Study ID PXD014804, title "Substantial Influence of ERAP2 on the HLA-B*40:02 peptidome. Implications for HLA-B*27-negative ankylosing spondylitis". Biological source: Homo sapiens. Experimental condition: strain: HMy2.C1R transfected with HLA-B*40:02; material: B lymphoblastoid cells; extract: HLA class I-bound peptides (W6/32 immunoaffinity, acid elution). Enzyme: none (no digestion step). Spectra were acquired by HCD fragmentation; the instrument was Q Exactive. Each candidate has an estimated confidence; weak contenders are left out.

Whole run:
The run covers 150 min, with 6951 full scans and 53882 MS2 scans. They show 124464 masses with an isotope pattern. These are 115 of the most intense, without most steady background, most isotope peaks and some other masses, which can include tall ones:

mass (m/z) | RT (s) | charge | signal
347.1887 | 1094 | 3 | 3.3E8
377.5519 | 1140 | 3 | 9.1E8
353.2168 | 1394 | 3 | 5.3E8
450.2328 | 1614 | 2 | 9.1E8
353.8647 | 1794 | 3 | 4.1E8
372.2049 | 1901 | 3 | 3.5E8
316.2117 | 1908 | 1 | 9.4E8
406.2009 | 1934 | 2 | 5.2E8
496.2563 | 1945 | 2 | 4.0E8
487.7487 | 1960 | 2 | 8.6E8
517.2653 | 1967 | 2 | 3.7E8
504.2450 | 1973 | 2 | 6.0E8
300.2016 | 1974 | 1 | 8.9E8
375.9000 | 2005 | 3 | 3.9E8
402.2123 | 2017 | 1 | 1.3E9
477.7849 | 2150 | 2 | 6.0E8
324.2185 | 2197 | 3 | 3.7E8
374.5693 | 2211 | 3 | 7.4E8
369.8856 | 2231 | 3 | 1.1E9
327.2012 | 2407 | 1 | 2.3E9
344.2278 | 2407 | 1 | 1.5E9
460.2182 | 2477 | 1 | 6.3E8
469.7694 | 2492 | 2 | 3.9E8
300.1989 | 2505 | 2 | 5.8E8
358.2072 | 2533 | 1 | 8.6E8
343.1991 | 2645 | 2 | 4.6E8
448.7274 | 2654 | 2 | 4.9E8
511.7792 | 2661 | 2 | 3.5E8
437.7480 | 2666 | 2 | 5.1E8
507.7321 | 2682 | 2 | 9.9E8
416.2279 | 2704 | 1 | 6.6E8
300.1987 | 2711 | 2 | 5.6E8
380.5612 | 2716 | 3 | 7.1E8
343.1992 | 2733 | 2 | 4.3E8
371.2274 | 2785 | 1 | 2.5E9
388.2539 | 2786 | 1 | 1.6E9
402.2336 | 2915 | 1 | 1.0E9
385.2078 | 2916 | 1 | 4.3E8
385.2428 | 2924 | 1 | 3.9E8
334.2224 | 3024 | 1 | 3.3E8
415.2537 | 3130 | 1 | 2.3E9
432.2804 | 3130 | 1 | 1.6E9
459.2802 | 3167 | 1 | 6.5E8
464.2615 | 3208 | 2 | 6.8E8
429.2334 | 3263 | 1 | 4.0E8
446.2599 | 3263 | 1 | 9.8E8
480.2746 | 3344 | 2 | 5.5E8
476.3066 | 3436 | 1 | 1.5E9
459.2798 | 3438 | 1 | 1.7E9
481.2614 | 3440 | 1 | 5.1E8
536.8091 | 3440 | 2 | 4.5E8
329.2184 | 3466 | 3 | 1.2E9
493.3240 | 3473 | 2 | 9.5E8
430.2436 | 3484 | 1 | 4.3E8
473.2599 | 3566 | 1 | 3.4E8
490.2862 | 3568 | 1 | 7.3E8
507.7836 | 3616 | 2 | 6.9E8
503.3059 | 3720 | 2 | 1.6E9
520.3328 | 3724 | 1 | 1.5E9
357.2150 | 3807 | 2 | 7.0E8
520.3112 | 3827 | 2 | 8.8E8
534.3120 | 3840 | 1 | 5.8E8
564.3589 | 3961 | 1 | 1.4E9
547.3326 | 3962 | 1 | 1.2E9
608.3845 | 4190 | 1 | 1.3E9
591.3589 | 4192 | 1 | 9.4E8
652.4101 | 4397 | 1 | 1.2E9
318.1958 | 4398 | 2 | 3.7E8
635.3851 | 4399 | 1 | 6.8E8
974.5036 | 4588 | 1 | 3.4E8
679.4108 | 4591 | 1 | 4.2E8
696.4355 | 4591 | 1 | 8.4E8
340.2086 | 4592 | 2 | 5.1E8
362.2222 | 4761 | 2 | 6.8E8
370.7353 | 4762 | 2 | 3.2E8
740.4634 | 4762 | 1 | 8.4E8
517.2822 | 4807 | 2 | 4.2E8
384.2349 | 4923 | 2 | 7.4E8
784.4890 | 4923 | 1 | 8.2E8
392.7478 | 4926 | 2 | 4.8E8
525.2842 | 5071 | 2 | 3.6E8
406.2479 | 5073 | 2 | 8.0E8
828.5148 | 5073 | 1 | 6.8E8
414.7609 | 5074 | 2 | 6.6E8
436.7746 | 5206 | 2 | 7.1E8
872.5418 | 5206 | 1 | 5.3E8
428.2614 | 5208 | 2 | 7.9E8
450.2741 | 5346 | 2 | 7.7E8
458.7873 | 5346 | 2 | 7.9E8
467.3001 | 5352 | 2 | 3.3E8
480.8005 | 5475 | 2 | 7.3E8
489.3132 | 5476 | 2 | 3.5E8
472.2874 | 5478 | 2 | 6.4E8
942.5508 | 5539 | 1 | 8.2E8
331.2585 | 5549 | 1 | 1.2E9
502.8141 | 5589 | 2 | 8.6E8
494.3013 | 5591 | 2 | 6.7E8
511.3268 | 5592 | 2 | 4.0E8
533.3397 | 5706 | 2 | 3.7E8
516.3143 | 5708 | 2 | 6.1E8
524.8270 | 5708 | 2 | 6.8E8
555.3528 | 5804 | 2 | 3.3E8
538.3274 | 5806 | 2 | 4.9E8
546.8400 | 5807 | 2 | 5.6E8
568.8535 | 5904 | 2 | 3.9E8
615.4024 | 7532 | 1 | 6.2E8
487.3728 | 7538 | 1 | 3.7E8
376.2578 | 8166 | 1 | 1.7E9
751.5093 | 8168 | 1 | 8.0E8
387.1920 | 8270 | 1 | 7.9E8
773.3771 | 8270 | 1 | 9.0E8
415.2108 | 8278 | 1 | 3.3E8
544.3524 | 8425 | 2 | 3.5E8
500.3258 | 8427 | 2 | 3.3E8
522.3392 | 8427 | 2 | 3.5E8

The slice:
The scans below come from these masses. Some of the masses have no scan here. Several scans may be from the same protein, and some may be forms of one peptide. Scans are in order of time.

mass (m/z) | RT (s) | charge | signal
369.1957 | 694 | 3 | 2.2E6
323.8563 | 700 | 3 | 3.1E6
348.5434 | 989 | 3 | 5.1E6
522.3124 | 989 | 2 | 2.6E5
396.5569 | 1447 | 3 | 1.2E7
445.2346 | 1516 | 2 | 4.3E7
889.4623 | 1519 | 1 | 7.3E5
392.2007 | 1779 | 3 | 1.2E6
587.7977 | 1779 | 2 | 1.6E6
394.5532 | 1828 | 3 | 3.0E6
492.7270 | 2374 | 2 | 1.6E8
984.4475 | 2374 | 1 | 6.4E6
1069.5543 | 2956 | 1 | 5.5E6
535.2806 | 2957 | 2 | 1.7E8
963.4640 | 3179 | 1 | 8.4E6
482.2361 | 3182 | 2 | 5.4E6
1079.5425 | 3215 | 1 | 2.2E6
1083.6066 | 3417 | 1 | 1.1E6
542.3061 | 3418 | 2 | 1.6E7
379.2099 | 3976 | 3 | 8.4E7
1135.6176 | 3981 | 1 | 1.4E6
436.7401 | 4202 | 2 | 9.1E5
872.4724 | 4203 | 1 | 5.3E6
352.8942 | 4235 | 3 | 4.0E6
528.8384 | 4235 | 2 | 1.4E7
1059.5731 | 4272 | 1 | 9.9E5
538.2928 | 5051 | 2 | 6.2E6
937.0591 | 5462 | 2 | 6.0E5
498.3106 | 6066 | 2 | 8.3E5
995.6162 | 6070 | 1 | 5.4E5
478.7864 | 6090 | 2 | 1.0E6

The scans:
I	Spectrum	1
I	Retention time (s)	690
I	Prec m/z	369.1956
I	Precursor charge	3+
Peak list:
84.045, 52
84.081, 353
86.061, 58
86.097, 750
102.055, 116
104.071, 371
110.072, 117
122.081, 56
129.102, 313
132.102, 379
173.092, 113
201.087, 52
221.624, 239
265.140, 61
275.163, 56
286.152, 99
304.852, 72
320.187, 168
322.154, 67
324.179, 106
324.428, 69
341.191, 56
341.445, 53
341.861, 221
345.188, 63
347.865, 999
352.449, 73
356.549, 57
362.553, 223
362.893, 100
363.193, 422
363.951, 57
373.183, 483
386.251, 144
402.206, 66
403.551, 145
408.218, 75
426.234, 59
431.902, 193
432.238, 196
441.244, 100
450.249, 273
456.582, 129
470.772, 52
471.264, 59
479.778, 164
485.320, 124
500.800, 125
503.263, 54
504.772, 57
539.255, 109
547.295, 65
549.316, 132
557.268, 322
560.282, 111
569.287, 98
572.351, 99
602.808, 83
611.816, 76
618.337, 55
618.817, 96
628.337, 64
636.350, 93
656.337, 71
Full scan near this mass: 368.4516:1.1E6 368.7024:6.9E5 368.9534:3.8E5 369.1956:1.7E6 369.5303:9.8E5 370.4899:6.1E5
Call: RESPSVKRM(ox)
Probability correct: 90%
From: Myocyte-specific enhancer factor 2C (MEF2C, Q06413) (or a close relative)
Explained peaks: {"precursor-CH4SO+++": 347.865, "b3": 373.183, "precursor-H2O+++": 363.193, "K-NH3 immonium": 84.081, "b5": 557.268, "y3": 450.249, "y3-H2O": 432.238, "y3-CH4SO": 386.251, "y4": 549.316, "y4-CH4SO": 485.320, "E immonium": 102.055, "b5-H2O": 539.255, "b2": 286.152, "y5-CH4SO": 572.351, "y5": 636.350, "b6": 656.337, "y2": 322.154, "y7-NH3++": 402.206, "a6": 628.337, "a3": 345.188, "y4++": 275.163, "y5-H2O": 618.337, "E-H2O immonium": 84.045, "b8++": 470.772}

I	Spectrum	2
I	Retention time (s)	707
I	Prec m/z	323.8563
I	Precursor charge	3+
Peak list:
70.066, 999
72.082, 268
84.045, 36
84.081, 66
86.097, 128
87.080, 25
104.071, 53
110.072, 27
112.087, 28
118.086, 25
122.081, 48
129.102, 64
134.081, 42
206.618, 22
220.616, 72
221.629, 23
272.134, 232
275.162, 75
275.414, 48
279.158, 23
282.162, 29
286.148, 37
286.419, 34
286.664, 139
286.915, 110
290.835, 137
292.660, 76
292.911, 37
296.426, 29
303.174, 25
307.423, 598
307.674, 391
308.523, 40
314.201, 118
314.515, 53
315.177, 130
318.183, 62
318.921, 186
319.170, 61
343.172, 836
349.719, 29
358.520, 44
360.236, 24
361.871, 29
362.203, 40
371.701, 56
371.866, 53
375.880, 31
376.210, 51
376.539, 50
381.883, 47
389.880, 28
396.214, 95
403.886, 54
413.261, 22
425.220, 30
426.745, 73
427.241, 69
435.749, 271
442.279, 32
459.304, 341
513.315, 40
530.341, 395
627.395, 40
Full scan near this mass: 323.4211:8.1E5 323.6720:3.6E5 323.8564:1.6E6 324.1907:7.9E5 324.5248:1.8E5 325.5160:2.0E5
Call: RDAPAGRKV
Probability correct: 90%
From: Large ribosomal subunit protein uL2 (RPL8, P62917)
Explained peaks: {"P immonium": 70.066, "b3": 343.172, "y5": 530.341, "y4": 459.304, "V immonium": 72.082, "b2": 272.134, "a3": 315.177, "y6++": 314.201, "b8++": 426.745, "b4++": 220.616, "K-NH3 immonium": 84.081, "precursor-NH3+++": 318.183, "y5-NH3": 513.315, "y6": 627.395, "y4-NH3": 442.279, "y7++": 349.719, "R-NH3 immonium": 112.087, "y1": 118.086, "internal AGRK": 413.261}

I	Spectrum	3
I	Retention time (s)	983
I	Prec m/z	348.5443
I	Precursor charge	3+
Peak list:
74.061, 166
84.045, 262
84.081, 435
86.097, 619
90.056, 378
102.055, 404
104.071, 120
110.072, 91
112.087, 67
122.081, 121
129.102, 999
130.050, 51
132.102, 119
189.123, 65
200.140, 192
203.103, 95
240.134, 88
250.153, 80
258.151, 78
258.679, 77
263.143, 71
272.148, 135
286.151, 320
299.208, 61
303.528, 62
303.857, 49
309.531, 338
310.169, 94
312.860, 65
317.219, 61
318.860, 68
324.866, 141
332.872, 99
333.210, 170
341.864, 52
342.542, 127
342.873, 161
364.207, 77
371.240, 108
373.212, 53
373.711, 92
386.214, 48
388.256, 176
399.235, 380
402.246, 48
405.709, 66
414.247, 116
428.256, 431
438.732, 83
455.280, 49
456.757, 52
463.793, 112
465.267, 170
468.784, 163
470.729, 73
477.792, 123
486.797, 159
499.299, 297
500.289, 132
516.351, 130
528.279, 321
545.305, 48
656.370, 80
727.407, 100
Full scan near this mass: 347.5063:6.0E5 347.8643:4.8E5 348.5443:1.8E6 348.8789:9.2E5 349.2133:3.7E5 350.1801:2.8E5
Call: RELEKAKVA
Probability correct: 99%
From: Laminin subunit gamma-1 (LAMC1, P11047)
Explained peaks: {"L/I immonium": 86.097, "K-NH3 immonium": 84.081, "b7++": 428.256, "E immonium": 102.055, "b3": 399.235, "y1": 90.056, "b4": 528.279, "b2": 286.151, "E-H2O immonium": 84.045, "y4": 388.256, "b8-H2O++": 468.784, "precursor-NH3+++": 342.873, "y5": 516.351, "precursor-H2O+++": 342.542, "b8++": 477.792, "a3": 371.240, "b6": 727.407, "b5": 656.370, "b6++": 364.207, "y5++": 258.679, "R-NH3 immonium": 112.087, "y2": 189.123, "y3-H2O": 299.208, "y3": 317.219}

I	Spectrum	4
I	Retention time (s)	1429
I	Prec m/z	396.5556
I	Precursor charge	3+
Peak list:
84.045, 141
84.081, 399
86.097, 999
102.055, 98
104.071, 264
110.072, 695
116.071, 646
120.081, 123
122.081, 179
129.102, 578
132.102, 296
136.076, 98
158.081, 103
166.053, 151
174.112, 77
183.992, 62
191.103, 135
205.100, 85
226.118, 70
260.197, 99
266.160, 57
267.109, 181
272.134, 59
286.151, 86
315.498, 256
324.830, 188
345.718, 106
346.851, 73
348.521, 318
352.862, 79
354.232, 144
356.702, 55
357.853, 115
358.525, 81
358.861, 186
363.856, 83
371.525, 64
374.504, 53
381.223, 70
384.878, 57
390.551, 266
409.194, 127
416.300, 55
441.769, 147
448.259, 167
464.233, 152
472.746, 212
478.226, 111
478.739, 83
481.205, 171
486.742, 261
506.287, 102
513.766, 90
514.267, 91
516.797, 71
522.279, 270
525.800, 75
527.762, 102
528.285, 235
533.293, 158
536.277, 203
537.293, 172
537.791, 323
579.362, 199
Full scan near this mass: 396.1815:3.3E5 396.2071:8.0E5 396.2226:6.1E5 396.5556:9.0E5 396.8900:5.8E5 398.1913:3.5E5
Call: HEVDKYRKL
Probability correct: 99%
From: Zinc finger protein 518A (ZNF518A, Q6AHZ1)
Explained peaks: {"L/I immonium": 86.097, "H immonium": 110.072, "K-NH3 immonium": 84.081, "y1": 132.102, "precursor-H2O+++": 390.551, "y4": 579.362, "b2": 267.109, "b4": 481.205, "y5++": 354.232, "E-H2O immonium": 84.045, "y5-NH3++": 345.718, "y2": 260.197, "E immonium": 102.055, "Y immonium": 136.076, "y8++": 525.800, "y8-H2O++": 516.797, "y3": 416.300}

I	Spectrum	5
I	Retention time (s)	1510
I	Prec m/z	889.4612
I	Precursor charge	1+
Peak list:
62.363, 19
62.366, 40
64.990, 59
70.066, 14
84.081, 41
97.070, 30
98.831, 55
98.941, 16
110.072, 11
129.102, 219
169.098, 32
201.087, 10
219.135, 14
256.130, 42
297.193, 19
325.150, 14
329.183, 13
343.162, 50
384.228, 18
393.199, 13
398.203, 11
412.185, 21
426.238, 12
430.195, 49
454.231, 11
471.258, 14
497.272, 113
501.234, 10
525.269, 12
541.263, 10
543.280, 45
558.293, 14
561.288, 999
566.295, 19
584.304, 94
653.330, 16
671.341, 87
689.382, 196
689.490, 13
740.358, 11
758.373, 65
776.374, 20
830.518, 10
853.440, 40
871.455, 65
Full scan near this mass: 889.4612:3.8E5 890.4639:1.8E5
Call: AEKPASSSL
Probability correct: 99%
From: Nuclear pore complex protein Nup88 (NUP88, Q99567)
Explained peaks: {"y6": 561.288, "y7": 689.382, "b5": 497.272, "b6": 584.304, "b7": 671.341, "b8": 758.373, "precursor-H2O": 871.455, "internal PASS": 343.162, "internal PASSS": 430.195, "y6-H2O": 543.280, "internal PAS": 256.130, "K-NH3 immonium": 84.081, "internal PA": 169.098, "b6-H2O": 566.295, "internal KPA": 297.193, "internal KPAS": 384.228, "b7-H2O": 653.330, "y2": 219.135, "P immonium": 70.066, "y4": 393.199, "b3": 329.183, "b4": 426.238, "b8-H2O": 740.358, "b2": 201.087}

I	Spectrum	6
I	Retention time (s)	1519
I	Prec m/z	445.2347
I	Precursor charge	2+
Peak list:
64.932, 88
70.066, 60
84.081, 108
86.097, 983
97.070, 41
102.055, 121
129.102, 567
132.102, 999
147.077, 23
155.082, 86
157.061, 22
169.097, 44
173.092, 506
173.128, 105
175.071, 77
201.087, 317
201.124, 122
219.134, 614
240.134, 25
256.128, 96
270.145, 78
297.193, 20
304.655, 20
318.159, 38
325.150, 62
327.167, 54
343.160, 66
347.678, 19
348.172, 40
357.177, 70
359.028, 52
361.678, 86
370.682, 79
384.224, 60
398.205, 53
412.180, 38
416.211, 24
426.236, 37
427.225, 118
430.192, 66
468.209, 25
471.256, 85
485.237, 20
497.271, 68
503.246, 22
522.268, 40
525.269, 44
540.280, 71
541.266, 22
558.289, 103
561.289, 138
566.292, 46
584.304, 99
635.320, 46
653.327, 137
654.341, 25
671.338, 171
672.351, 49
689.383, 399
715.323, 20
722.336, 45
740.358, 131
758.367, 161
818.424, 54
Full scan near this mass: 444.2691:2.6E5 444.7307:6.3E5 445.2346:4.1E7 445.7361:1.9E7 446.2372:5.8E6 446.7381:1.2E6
The same neutral mass as scan 5, in a different charge state and at about the same time. The peaks in common include scan 5's b4, b5, b6, b7, b8, y2, y6 and y7.
Call: AEKPASSSL
Probability correct: 99%
From: Nuclear pore complex protein Nup88 (NUP88, Q99567)
Explained peaks: {"y1": 132.102, "L/I immonium": 86.097, "y2": 219.134, "a2": 173.092, "y7": 689.383, "b2": 201.087, "b7": 671.338, "b8": 758.367, "y6": 561.289, "b7-H2O": 653.327, "b8-H2O": 740.358, "y2-H2O": 201.124, "E immonium": 102.055, "K-NH3 immonium": 84.081, "b6": 584.304, "internal PAS": 256.128, "b8-H2O++": 370.682, "internal SS": 175.071, "b5": 497.271, "internal PASS": 343.160, "internal PASSS": 430.192, "P immonium": 70.066, "internal KPAS": 384.224, "b7-H2O++": 327.167, "y8": 818.424, "y7-NH3": 672.351, "b6-H2O": 566.292, "internal PA": 169.097, "b4": 426.236, "b5-H2O++": 240.134, "internal SS-CO": 147.077, "internal SS-H2O": 157.061, "internal KPA": 297.193}

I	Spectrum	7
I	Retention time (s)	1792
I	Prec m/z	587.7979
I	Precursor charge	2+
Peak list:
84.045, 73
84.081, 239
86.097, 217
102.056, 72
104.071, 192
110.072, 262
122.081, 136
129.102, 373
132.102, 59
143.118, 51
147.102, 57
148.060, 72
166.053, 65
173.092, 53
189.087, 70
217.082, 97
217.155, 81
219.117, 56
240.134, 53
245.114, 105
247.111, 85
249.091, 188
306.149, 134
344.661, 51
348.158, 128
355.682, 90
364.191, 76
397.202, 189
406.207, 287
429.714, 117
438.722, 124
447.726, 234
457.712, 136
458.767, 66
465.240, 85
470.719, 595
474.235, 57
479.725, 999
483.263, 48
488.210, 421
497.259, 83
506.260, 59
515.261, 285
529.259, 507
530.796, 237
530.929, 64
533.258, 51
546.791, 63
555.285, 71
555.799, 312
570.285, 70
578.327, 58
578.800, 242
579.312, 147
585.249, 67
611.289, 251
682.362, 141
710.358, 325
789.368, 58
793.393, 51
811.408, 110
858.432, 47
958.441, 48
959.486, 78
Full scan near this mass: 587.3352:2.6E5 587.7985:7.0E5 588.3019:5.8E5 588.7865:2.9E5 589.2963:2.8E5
Call: RETSHVTM(ox)VV
Probability correct: 99%
From: E3 ubiquitin-protein transferase MAEA (MAEA, Q7L5Y9)
Explained peaks: {"b8++": 479.725, "b8-H2O++": 470.719, "b9++": 529.259, "b6": 710.358, "precursor-CH4SO++": 555.799, "b7++": 406.207, "H immonium": 110.072, "b5": 611.289, "b7-H2O++": 397.202, "internal TM(ox)": 249.091, "a6": 682.362, "b5++": 306.149, "internal VTM(ox)": 348.158, "b7": 811.408, "b6++": 355.682, "y4": 465.240, "internal M(ox)V": 247.111, "y2": 217.155, "y3": 364.191, "E-H2O immonium": 84.045, "E immonium": 102.056, "internal TS": 189.087, "b4": 474.235, "internal M(ox)V-CO": 219.117, "b7-H2O": 793.393, "b8": 958.441}

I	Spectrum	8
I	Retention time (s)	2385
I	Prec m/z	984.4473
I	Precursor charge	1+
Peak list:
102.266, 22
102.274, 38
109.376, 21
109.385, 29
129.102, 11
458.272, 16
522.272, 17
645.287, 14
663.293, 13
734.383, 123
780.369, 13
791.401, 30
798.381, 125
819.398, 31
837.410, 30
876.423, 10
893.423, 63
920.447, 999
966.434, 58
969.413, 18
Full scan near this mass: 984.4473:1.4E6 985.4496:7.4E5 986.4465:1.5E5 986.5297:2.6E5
Call: ADFETVRM(ox)
Probability correct: 99%
From: Actin-related protein 2 (ACTR2, P61160)
Explained peaks: {"precursor-CH4SO": 920.447, "y6": 798.381, "y6-CH4SO": 734.383, "precursor-H2O": 966.434, "b7": 819.398, "a7": 791.401, "y4": 522.272, "y4-CH4SO": 458.272, "b6-H2O": 645.287, "b6": 663.293, "y6-H2O": 780.369}

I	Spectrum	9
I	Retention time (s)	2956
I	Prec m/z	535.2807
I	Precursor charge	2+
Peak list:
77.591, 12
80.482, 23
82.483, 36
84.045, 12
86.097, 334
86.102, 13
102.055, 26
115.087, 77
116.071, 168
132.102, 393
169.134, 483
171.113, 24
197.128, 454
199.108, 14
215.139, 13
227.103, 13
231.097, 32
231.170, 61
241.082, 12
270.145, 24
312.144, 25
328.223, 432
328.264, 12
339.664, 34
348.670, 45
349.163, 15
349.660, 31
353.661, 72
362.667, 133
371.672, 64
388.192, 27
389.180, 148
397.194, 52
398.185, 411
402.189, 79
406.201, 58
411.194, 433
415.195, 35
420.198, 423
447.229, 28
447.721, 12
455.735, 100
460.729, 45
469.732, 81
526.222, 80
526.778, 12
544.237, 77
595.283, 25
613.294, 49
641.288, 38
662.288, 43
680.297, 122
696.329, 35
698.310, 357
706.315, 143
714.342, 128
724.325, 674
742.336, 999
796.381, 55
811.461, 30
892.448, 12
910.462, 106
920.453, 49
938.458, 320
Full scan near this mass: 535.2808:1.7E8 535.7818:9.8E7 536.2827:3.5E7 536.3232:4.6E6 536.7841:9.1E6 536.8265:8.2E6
Call: EEREPTPVL
Probability correct: 99%
From: Lamina-associated polypeptide 2, isoform alpha (TMPO, P42166)
Explained peaks: {"b6": 742.336, "b6-H2O": 724.325, "internal PV-CO": 169.134, "internal PV": 197.128, "b7-H2O++": 411.194, "y3": 328.223, "b7++": 420.198, "y1": 132.102, "L/I immonium": 86.097, "b8": 938.458, "b6-H2O++": 362.667, "a6": 714.342, "a8": 910.462, "b8++": 469.732, "b4-H2O": 526.222, "b4": 544.237, "b6++": 371.672, "y2": 231.170, "b8-H2O": 920.453, "a5": 613.294, "b8-H2O++": 460.729, "b5": 641.288, "b3": 415.195, "a2": 231.097, "y7": 811.461, "a1": 102.055, "b5-H2O++": 312.144, "internal PT-CO": 171.113, "internal PT": 199.108, "internal EP": 227.103, "E-H2O immonium": 84.045, "b2-H2O": 241.082}

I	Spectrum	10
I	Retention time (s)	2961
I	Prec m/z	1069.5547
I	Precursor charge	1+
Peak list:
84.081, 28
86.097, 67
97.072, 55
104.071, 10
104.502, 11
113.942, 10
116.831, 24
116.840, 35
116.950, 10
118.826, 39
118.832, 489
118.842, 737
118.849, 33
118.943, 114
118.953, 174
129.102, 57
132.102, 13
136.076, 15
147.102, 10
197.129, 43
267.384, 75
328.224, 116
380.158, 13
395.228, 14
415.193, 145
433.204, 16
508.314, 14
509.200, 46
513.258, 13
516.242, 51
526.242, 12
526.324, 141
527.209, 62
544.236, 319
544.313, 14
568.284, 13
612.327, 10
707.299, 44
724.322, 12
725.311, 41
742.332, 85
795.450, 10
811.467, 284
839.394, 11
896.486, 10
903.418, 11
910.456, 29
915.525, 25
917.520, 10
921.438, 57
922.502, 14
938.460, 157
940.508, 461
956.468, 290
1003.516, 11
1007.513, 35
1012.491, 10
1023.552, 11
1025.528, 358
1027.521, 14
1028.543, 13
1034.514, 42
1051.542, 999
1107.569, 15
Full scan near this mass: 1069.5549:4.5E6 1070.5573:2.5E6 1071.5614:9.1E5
Same neutral mass as scan 9, in a different charge state and at about the same time. Recurring here: scan 9's b3, b4, b6, b8, y1, y3 and y7.
Call: EEREPTPVL
Probability correct: 99%
From: Lamina-associated polypeptide 2, isoform alpha (TMPO, P42166)
Explained peaks: {"precursor-H2O": 1051.542, "y8": 940.508, "b4": 544.236, "y7": 811.467, "b8": 938.460, "b3": 415.193, "y5": 526.324, "y3": 328.224, "b6": 742.332, "L/I immonium": 86.097, "b4-NH3": 527.209, "b8-NH3": 921.438, "a4": 516.242, "internal PV": 197.129, "b6-NH3": 725.311, "y5-H2O": 508.314, "internal PTPV": 395.228, "y8-H2O": 922.502, "y1": 132.102, "b6-H2O": 724.322, "b7": 839.394}

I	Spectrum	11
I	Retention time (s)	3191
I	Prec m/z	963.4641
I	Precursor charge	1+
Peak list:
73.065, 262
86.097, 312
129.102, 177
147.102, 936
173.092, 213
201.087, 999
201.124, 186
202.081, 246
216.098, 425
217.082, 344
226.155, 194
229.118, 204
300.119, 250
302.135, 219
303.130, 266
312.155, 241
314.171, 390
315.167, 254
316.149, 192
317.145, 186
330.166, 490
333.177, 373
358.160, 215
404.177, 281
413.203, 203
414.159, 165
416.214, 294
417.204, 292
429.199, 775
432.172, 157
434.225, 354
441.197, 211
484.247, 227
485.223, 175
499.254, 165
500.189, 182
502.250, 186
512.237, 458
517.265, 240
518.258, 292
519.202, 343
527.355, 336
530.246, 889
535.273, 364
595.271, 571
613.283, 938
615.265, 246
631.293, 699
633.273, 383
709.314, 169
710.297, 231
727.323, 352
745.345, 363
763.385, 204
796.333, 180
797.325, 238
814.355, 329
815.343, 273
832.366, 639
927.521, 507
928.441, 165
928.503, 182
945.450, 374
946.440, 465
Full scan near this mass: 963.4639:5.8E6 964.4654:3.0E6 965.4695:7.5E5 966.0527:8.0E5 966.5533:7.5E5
Call: AELDTTNSL
Probability correct: 99%
From: ADP-ribosylation factor-binding protein GGA3 (GGA3, Q9NZ52)
Explained peaks: {"b2": 201.087, "b6-H2O": 613.283, "b5": 530.246, "b4": 429.199, "b6": 631.293, "b8": 832.366, "internal LDT": 330.166, "precursor-NH3": 946.440, "b5-H2O": 512.237, "internal TN": 216.098, "b3": 314.171, "y6-NH3": 633.273, "precursor-H2O": 945.450, "y3": 333.177, "y5": 535.273, "y4": 434.225, "b7-H2O": 727.323, "internal DT": 217.082, "b8-H2O": 814.355, "L/I immonium": 86.097, "y4-H2O": 416.214, "internal TTNS": 404.177, "b8-NH3": 815.343, "internal TNS": 303.130, "y3-H2O": 315.167, "internal NS": 202.081, "internal LDT-H2O": 312.155, "y5-H2O": 517.265, "internal ELD": 358.160, "a2": 173.092, "internal LD": 229.118, "y7": 763.385, "internal TTN": 317.145, "y2-H2O": 201.124, "a5": 502.250, "internal DTTN": 432.172}

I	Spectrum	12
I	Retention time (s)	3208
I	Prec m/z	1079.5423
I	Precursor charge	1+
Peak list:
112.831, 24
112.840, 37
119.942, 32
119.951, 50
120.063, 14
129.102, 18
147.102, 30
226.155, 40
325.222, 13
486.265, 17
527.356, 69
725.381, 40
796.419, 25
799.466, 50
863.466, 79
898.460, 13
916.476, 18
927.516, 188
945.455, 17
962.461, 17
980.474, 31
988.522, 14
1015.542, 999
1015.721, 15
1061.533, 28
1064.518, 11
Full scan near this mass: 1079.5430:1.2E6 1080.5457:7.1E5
Call: SELRSM(ox)LEV
Probability correct: 90%
From: Actin-related protein 2 (ACTR2, P61160)
Explained peaks: {"precursor-CH4SO": 1015.542, "y7": 863.466, "y7-CH4SO": 799.466, "precursor-H2O": 1061.533, "b4": 486.265, "b8": 962.461, "b8-CH4SO": 898.460}

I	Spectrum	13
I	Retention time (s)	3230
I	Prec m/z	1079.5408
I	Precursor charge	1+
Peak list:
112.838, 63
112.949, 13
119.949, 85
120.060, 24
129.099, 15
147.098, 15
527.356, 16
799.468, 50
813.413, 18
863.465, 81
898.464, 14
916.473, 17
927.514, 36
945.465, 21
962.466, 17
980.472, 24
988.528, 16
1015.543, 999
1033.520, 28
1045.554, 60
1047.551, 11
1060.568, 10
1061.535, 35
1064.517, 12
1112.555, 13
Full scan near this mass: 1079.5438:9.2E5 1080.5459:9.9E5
Call: SELRSM(ox)LEV
Probability correct: 90%
From: Actin-related protein 2 (ACTR2, P61160)
Explained peaks: {"precursor-CH4SO": 1015.543, "y7": 863.465, "y7-CH4SO": 799.468, "precursor-H2O": 1061.535, "b8": 962.466, "b8-CH4SO": 898.464}

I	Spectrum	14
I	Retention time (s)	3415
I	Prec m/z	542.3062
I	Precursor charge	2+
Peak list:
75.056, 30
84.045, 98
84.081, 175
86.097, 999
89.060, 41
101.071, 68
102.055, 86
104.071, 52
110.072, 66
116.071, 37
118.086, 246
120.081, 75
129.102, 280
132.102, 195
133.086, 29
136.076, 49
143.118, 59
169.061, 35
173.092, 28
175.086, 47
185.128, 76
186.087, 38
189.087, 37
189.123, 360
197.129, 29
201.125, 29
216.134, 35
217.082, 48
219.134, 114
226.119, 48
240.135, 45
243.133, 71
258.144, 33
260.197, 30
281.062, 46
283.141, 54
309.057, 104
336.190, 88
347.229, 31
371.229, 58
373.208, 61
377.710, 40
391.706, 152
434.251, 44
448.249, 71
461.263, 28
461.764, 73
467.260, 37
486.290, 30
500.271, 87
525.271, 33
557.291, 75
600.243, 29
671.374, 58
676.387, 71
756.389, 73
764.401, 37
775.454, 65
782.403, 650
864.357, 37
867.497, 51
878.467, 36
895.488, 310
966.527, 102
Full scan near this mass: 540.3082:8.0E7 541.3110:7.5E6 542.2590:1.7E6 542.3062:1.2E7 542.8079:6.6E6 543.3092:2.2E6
Call: KELEGPQIAV
Probability correct: 99%
From: ADP-ribosylation factor-binding protein GGA3 (GGA3, Q9NZ52)
Explained peaks: {"L/I immonium": 86.097, "b7": 782.403, "y2": 189.123, "b8": 895.488, "y1": 118.086, "K-NH3 immonium": 84.081, "b7++": 391.706, "b9": 966.527, "E-H2O immonium": 84.045, "b4": 500.271, "E immonium": 102.055, "internal IA": 185.128, "b5": 557.291, "internal EL": 243.133, "b8++": 448.249, "Q immonium": 101.071, "b3": 371.229, "internal GPQ": 283.141, "a8": 867.497, "internal PQ": 226.119, "b2-H2O": 240.135, "b7-H2O": 764.401, "b8-NH3": 878.467, "b2": 258.144}

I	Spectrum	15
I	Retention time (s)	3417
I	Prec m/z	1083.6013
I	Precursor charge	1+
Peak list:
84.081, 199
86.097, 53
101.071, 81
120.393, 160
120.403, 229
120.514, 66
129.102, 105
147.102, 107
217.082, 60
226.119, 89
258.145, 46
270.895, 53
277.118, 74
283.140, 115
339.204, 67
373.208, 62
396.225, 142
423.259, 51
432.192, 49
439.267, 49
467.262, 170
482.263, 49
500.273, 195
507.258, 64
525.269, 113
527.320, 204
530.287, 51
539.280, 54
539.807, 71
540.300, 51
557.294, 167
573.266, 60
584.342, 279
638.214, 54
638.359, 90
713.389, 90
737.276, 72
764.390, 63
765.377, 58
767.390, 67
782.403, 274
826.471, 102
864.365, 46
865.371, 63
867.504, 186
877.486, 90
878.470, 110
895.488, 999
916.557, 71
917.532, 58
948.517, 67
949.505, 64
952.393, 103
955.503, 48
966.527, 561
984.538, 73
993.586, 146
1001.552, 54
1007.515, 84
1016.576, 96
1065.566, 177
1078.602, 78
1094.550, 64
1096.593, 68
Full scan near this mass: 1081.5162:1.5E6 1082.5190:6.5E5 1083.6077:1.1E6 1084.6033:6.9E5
Same neutral mass as scan 14, in a different charge state and at about the same time. The peaks in common include scan 14's b2, b4, b5, b7, b8 and b9.
Call: KELEGPQIAV
Probability correct: 99%
From: ADP-ribosylation factor-binding protein GGA3 (GGA3, Q9NZ52)
Explained peaks: {"b8": 895.488, "b9": 966.527, "y6": 584.342, "b7": 782.403, "y5": 527.320, "K-NH3 immonium": 84.081, "b4": 500.273, "b5": 557.294, "internal GPQI": 396.225, "internal GPQ": 283.140, "b8-NH3": 878.470, "y8": 826.471, "y7": 713.389, "b8-H2O": 877.486, "internal PQ": 226.119, "Q immonium": 101.071, "internal PQI": 339.204, "b9-H2O": 948.517, "b9-NH3": 949.505, "b7-H2O": 764.390, "b7-NH3": 765.377, "b5-H2O": 539.280, "L/I immonium": 86.097, "y9": 955.503, "b2": 258.145}

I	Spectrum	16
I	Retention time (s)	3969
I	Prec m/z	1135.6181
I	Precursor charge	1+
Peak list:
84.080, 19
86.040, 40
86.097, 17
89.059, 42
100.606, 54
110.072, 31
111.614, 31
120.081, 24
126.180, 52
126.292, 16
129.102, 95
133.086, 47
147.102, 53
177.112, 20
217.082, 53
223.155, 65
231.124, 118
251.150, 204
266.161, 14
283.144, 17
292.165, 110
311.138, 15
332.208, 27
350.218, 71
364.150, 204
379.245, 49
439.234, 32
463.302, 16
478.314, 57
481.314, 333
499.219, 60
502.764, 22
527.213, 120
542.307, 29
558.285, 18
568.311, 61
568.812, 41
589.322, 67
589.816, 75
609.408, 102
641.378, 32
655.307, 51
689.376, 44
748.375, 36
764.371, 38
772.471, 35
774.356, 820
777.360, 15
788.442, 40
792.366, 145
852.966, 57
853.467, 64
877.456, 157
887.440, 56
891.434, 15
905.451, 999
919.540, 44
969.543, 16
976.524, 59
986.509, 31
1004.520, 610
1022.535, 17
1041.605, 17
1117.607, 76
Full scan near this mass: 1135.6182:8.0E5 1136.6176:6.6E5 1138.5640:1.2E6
Call: SEFYKHIVL
Probability correct: 99%
From: Actin-related protein 2 (ACTR2, P61160)
Explained peaks: {"b7": 905.451, "b6-H2O": 774.356, "b8": 1004.520, "y4": 481.314, "b3": 364.150, "internal HI": 251.150, "a7": 877.456, "b6": 792.366, "b4": 527.213, "internal YK": 292.165, "y5": 609.408, "precursor-H2O": 1117.607, "internal HIV": 350.218, "internal HI-CO": 223.155, "a4": 499.219, "a8": 976.524, "internal KHIV": 478.314, "b7-H2O": 887.440, "b2": 217.082, "b5": 655.307, "internal KHI": 379.245, "y7": 919.540, "a6": 764.371, "y6": 772.471, "internal FYK": 439.234, "b8-H2O": 986.509, "H immonium": 110.072, "internal YKHI": 542.307, "F immonium": 120.081, "K-NH3 immonium": 84.080, "L/I immonium": 86.097, "internal FY-CO": 283.144, "y4-H2O": 463.302, "internal FY": 311.138, "internal KH": 266.161}

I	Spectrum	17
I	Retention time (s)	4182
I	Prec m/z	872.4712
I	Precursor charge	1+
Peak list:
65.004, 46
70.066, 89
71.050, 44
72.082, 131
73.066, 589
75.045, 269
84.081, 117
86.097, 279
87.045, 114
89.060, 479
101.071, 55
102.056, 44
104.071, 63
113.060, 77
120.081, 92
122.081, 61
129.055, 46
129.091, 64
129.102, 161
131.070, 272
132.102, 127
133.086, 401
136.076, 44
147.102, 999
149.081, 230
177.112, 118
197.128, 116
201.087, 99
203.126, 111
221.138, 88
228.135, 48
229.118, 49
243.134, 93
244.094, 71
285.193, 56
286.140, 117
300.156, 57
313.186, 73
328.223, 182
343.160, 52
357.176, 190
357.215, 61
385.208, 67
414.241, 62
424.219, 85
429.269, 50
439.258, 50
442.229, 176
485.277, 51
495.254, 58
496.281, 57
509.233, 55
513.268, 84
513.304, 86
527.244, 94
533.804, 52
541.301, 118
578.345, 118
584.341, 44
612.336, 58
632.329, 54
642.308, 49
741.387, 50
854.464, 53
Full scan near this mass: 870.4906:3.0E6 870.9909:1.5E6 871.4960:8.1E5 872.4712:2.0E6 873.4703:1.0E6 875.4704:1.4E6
Call: VEGVGVAEL
Probability correct: 99%
From: Actin-related protein 2 (ACTR2, P61160)
Explained peaks: {"L/I immonium": 86.097, "b5": 442.229, "V immonium": 72.082, "y1": 132.102, "b6": 541.301, "b3": 286.140, "y2-H2O": 243.134, "a6": 513.304, "b5-H2O": 424.219, "b4": 385.208, "a4": 357.215, "b7": 612.336, "precursor-H2O": 854.464, "b8": 741.387, "b2": 229.118, "a7": 584.341, "E immonium": 102.056}

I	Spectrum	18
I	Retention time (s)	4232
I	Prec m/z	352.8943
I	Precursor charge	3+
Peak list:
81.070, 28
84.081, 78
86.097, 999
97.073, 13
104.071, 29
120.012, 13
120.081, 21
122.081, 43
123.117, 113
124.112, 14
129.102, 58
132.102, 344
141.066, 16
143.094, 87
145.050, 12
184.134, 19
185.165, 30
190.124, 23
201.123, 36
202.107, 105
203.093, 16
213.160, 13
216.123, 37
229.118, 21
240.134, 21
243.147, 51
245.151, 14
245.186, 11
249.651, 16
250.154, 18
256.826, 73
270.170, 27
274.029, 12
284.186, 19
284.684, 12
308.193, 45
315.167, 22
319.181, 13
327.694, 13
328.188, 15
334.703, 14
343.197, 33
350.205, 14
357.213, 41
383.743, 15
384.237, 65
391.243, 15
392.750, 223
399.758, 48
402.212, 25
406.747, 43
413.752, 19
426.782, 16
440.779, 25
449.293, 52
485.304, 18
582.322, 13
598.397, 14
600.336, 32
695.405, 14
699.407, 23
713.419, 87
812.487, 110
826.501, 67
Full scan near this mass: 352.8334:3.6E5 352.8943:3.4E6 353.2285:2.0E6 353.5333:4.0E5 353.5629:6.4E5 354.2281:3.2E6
Call: KEKVDLVLL
Probability correct: 99%
From: Electron transfer flavoprotein subunit beta (ETFB, P38117)
Explained peaks: {"L/I immonium": 86.097, "y1": 132.102, "b7": 812.487, "b6": 713.419, "K-NH3 immonium": 84.081, "b7++": 406.747, "b6++": 357.213, "internal DL-CO": 201.123, "internal KVD": 343.197, "b5": 600.336, "internal LV-CO": 185.165, "b2-H2O": 240.134, "internal DL": 229.118, "b4": 485.304, "internal VDL": 328.188, "b6-H2O": 695.405, "b5-H2O": 582.322, "internal LV": 213.160, "y2": 245.186}

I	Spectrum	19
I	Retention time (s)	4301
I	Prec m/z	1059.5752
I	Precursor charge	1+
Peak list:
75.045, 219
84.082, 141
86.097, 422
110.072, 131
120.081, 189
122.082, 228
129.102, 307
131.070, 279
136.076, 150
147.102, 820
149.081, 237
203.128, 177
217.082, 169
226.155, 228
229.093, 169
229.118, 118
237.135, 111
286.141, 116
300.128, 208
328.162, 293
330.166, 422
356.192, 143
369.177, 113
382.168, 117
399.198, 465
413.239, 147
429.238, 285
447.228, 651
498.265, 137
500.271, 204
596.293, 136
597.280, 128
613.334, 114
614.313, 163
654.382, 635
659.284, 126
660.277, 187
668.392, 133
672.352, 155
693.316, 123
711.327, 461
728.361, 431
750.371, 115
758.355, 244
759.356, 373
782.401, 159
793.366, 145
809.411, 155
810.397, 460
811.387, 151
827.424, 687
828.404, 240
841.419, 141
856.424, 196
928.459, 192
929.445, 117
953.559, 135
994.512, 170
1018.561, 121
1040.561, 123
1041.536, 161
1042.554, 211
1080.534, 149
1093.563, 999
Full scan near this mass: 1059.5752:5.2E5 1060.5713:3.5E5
Call: SELVANNVTL
Probability correct: 90%
From: Lamina-associated polypeptide 2, isoform alpha (TMPO, P42166)
Explained peaks: {"b8": 827.424, "internal VANN": 399.198, "b7-NH3": 711.327, "b8-NH3": 810.397, "b7": 728.361, "L/I immonium": 86.097, "b3": 330.166, "internal NNV": 328.162, "b4": 429.238, "internal ANN": 300.128, "b5": 500.271, "b2": 217.082, "b6": 614.313, "b8-H2O": 809.411, "internal ELVA": 413.239, "y6-H2O": 613.334}

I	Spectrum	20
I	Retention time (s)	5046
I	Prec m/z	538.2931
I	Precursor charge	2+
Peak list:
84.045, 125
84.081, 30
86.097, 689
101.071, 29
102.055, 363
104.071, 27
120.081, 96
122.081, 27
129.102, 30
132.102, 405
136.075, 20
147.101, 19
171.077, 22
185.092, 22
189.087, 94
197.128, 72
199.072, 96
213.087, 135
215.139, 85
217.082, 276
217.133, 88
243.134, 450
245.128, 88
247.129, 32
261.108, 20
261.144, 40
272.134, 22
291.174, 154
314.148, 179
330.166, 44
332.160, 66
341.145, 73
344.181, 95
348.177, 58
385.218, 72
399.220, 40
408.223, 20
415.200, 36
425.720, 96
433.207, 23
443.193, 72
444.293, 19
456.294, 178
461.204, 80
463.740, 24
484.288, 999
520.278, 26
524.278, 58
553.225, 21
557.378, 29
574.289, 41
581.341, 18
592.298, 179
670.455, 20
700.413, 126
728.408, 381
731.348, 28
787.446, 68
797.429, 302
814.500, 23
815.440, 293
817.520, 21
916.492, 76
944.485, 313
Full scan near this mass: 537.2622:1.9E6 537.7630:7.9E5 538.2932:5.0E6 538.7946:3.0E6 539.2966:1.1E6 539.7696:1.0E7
Call: RDIVPFSEL
Probability correct: 99%
From: Lamina-associated polypeptide 2, isoform alpha (TMPO, P42166)
Explained peaks: {"b4": 484.288, "L/I immonium": 86.097, "y2-H2O": 243.134, "y1": 132.102, "b6": 728.408, "E immonium": 102.055, "b8": 944.485, "b7-H2O": 797.429, "b7": 815.440, "internal SE": 217.082, "internal PFS-H2O": 314.148, "y5": 592.298, "a4": 456.294, "b5++": 291.174, "a6": 700.413, "E-H2O immonium": 84.045, "F immonium": 120.081, "internal SE-H2O": 199.072, "internal SE-CO": 189.087, "internal PF": 245.128, "internal PF-CO": 217.133, "internal PFSE": 461.204, "a8": 916.492, "internal VP": 197.128, "b3": 385.218, "a7": 787.446, "internal PFS": 332.160, "y3": 348.177, "y3-H2O": 330.166, "y5-H2O": 574.289, "b7-H2O++": 399.220, "y2": 261.144, "b8-H2O++": 463.740, "b2": 272.134, "b7++": 408.223, "b5": 581.341}

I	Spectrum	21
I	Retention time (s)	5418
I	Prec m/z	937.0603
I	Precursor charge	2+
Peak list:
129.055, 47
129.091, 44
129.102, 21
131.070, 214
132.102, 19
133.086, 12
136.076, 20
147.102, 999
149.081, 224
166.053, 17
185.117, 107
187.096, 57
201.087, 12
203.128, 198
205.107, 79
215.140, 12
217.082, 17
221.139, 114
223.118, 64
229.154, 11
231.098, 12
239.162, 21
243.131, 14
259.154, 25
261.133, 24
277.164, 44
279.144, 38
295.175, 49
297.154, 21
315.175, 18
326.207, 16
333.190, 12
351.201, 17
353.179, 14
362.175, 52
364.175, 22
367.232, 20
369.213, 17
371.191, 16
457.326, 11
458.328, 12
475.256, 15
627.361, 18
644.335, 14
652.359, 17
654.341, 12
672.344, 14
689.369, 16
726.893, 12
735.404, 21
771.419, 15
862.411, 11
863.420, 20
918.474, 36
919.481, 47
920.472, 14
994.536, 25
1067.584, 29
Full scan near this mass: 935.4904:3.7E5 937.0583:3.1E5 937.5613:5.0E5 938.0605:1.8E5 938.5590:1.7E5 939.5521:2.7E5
Call: none found

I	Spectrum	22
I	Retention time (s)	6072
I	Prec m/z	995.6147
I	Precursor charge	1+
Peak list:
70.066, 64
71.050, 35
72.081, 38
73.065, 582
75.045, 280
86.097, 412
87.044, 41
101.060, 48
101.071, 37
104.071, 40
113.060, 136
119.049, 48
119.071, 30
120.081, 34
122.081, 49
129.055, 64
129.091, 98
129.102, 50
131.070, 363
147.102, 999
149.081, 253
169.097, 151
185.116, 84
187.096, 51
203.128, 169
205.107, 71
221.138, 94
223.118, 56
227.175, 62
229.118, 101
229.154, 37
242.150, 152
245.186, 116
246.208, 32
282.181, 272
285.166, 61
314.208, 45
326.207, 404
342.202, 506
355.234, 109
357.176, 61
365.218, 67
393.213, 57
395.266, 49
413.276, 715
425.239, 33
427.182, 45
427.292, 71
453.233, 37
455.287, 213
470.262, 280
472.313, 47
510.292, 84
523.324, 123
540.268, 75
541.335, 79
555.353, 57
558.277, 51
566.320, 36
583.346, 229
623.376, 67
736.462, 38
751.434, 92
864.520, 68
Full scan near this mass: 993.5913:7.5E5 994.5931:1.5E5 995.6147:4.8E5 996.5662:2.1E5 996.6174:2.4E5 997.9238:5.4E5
Call: IDILQPAII
Probability correct: 99%
From: Fanconi anemia group D2 protein (FANCD2, Q9BXW9)
Explained peaks: {"y4": 413.276, "b3": 342.202, "L/I immonium": 86.097, "internal DILQ": 470.262, "internal PAI": 282.181, "b5": 583.346, "b4": 455.287, "y2": 245.186, "internal ILQ": 355.234, "b2": 229.118, "b7": 751.434, "y5": 541.335, "a4": 427.292, "b8": 864.520, "P immonium": 70.066, "y2-H2O": 227.175, "a5": 555.353, "y4-H2O": 395.266, "a3": 314.208, "Q immonium": 101.071, "b5-NH3": 566.320}

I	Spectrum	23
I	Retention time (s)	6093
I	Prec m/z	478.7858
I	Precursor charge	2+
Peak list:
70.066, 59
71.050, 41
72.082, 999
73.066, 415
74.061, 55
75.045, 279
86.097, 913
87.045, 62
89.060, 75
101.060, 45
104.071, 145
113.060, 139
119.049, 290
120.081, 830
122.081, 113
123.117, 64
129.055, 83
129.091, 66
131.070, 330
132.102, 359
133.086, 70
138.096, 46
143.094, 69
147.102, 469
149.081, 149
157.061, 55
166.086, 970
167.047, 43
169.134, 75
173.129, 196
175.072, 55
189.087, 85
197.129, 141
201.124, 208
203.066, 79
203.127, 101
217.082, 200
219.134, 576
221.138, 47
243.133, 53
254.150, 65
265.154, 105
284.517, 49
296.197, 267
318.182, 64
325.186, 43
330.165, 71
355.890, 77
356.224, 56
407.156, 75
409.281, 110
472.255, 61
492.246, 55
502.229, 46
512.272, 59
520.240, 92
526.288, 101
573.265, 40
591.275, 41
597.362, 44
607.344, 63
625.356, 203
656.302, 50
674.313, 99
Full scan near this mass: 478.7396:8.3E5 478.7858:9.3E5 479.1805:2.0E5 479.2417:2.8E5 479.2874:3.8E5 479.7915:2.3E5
Call: SELPVVISL
Probability correct: 98%
From: Sushi domain-containing protein 1 (SUSD1, Q6UWL2)
Explained peaks: {"V immonium": 72.082, "L/I immonium": 86.097, "y2": 219.134, "y1": 132.102, "internal PVV": 296.197, "y2-H2O": 201.124, "b6": 625.356, "b2": 217.082, "internal LPVV": 409.281, "b5": 526.288, "a2": 189.087, "b3": 330.165, "b6-H2O": 607.344, "P immonium": 70.066, "a6": 597.362}

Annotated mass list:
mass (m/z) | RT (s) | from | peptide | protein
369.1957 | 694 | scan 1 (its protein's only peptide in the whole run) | RESPSVKRM(ox) | MEF2C (or a close relative) (rests on one peptide)
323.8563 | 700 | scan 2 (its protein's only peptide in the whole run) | RDAPAGRKV | RPL8 (rests on one peptide)
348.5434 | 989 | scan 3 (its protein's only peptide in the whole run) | RELEKAKVA | LAMC1 (rests on one peptide)
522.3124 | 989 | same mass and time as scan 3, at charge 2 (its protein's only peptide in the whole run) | RELEKAKVA | LAMC1 (rests on one peptide)
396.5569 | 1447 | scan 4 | HEVDKYRKL | ZNF518A
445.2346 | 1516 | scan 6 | AEKPASSSL | NUP88
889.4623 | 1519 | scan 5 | AEKPASSSL | NUP88
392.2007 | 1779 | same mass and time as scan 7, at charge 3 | RETSHVTM(ox)VV | MAEA
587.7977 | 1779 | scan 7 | RETSHVTM(ox)VV | MAEA
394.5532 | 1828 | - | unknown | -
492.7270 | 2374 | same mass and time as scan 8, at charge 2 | ADFETVRM(ox) | ACTR2
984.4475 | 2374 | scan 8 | ADFETVRM(ox) | ACTR2
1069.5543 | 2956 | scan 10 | EEREPTPVL | TMPO
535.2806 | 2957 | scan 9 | EEREPTPVL | TMPO
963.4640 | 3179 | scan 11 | AELDTTNSL | GGA3
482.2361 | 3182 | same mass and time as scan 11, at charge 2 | AELDTTNSL | GGA3
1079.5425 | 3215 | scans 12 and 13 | SELRSM(ox)LEV | ACTR2
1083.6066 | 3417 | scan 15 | KELEGPQIAV | GGA3
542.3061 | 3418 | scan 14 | KELEGPQIAV | GGA3
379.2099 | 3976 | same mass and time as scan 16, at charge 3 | SEFYKHIVL | ACTR2
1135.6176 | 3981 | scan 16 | SEFYKHIVL | ACTR2
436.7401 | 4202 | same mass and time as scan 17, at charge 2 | VEGVGVAEL | ACTR2
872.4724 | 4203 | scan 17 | VEGVGVAEL | ACTR2
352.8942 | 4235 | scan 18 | KEKVDLVLL | ETFB
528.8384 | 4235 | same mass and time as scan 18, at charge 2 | KEKVDLVLL | ETFB
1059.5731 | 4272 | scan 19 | SELVANNVTL | TMPO
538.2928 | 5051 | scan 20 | RDIVPFSEL | TMPO
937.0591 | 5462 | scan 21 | unknown | -
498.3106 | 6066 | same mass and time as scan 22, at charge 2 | IDILQPAII | FANCD2
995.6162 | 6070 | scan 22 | IDILQPAII | FANCD2
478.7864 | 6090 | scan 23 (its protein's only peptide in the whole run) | SELPVVISL | SUSD1 (rests on one peptide)

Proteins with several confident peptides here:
- Scans 8, 12, 13, 16 and 17: 4 peptides of Actin-related protein 2 (ACTR2, P61160). These scans cover residues 62-70, 208-215, 273-281 and 295-303 of its 394 residues.
- Scans 9, 10, 19 and 20: 3 peptides of Lamina-associated polypeptide 2, isoform alpha (TMPO, P42166). These scans cover residues 18-27, 69-77 and 201-209 of its 694 residues.
- Scans 11, 14 and 15: 2 peptides of ADP-ribosylation factor-binding protein GGA3 (GGA3, Q9NZ52). These scans cover residues 38-47 and 330-338 of its 723 residues.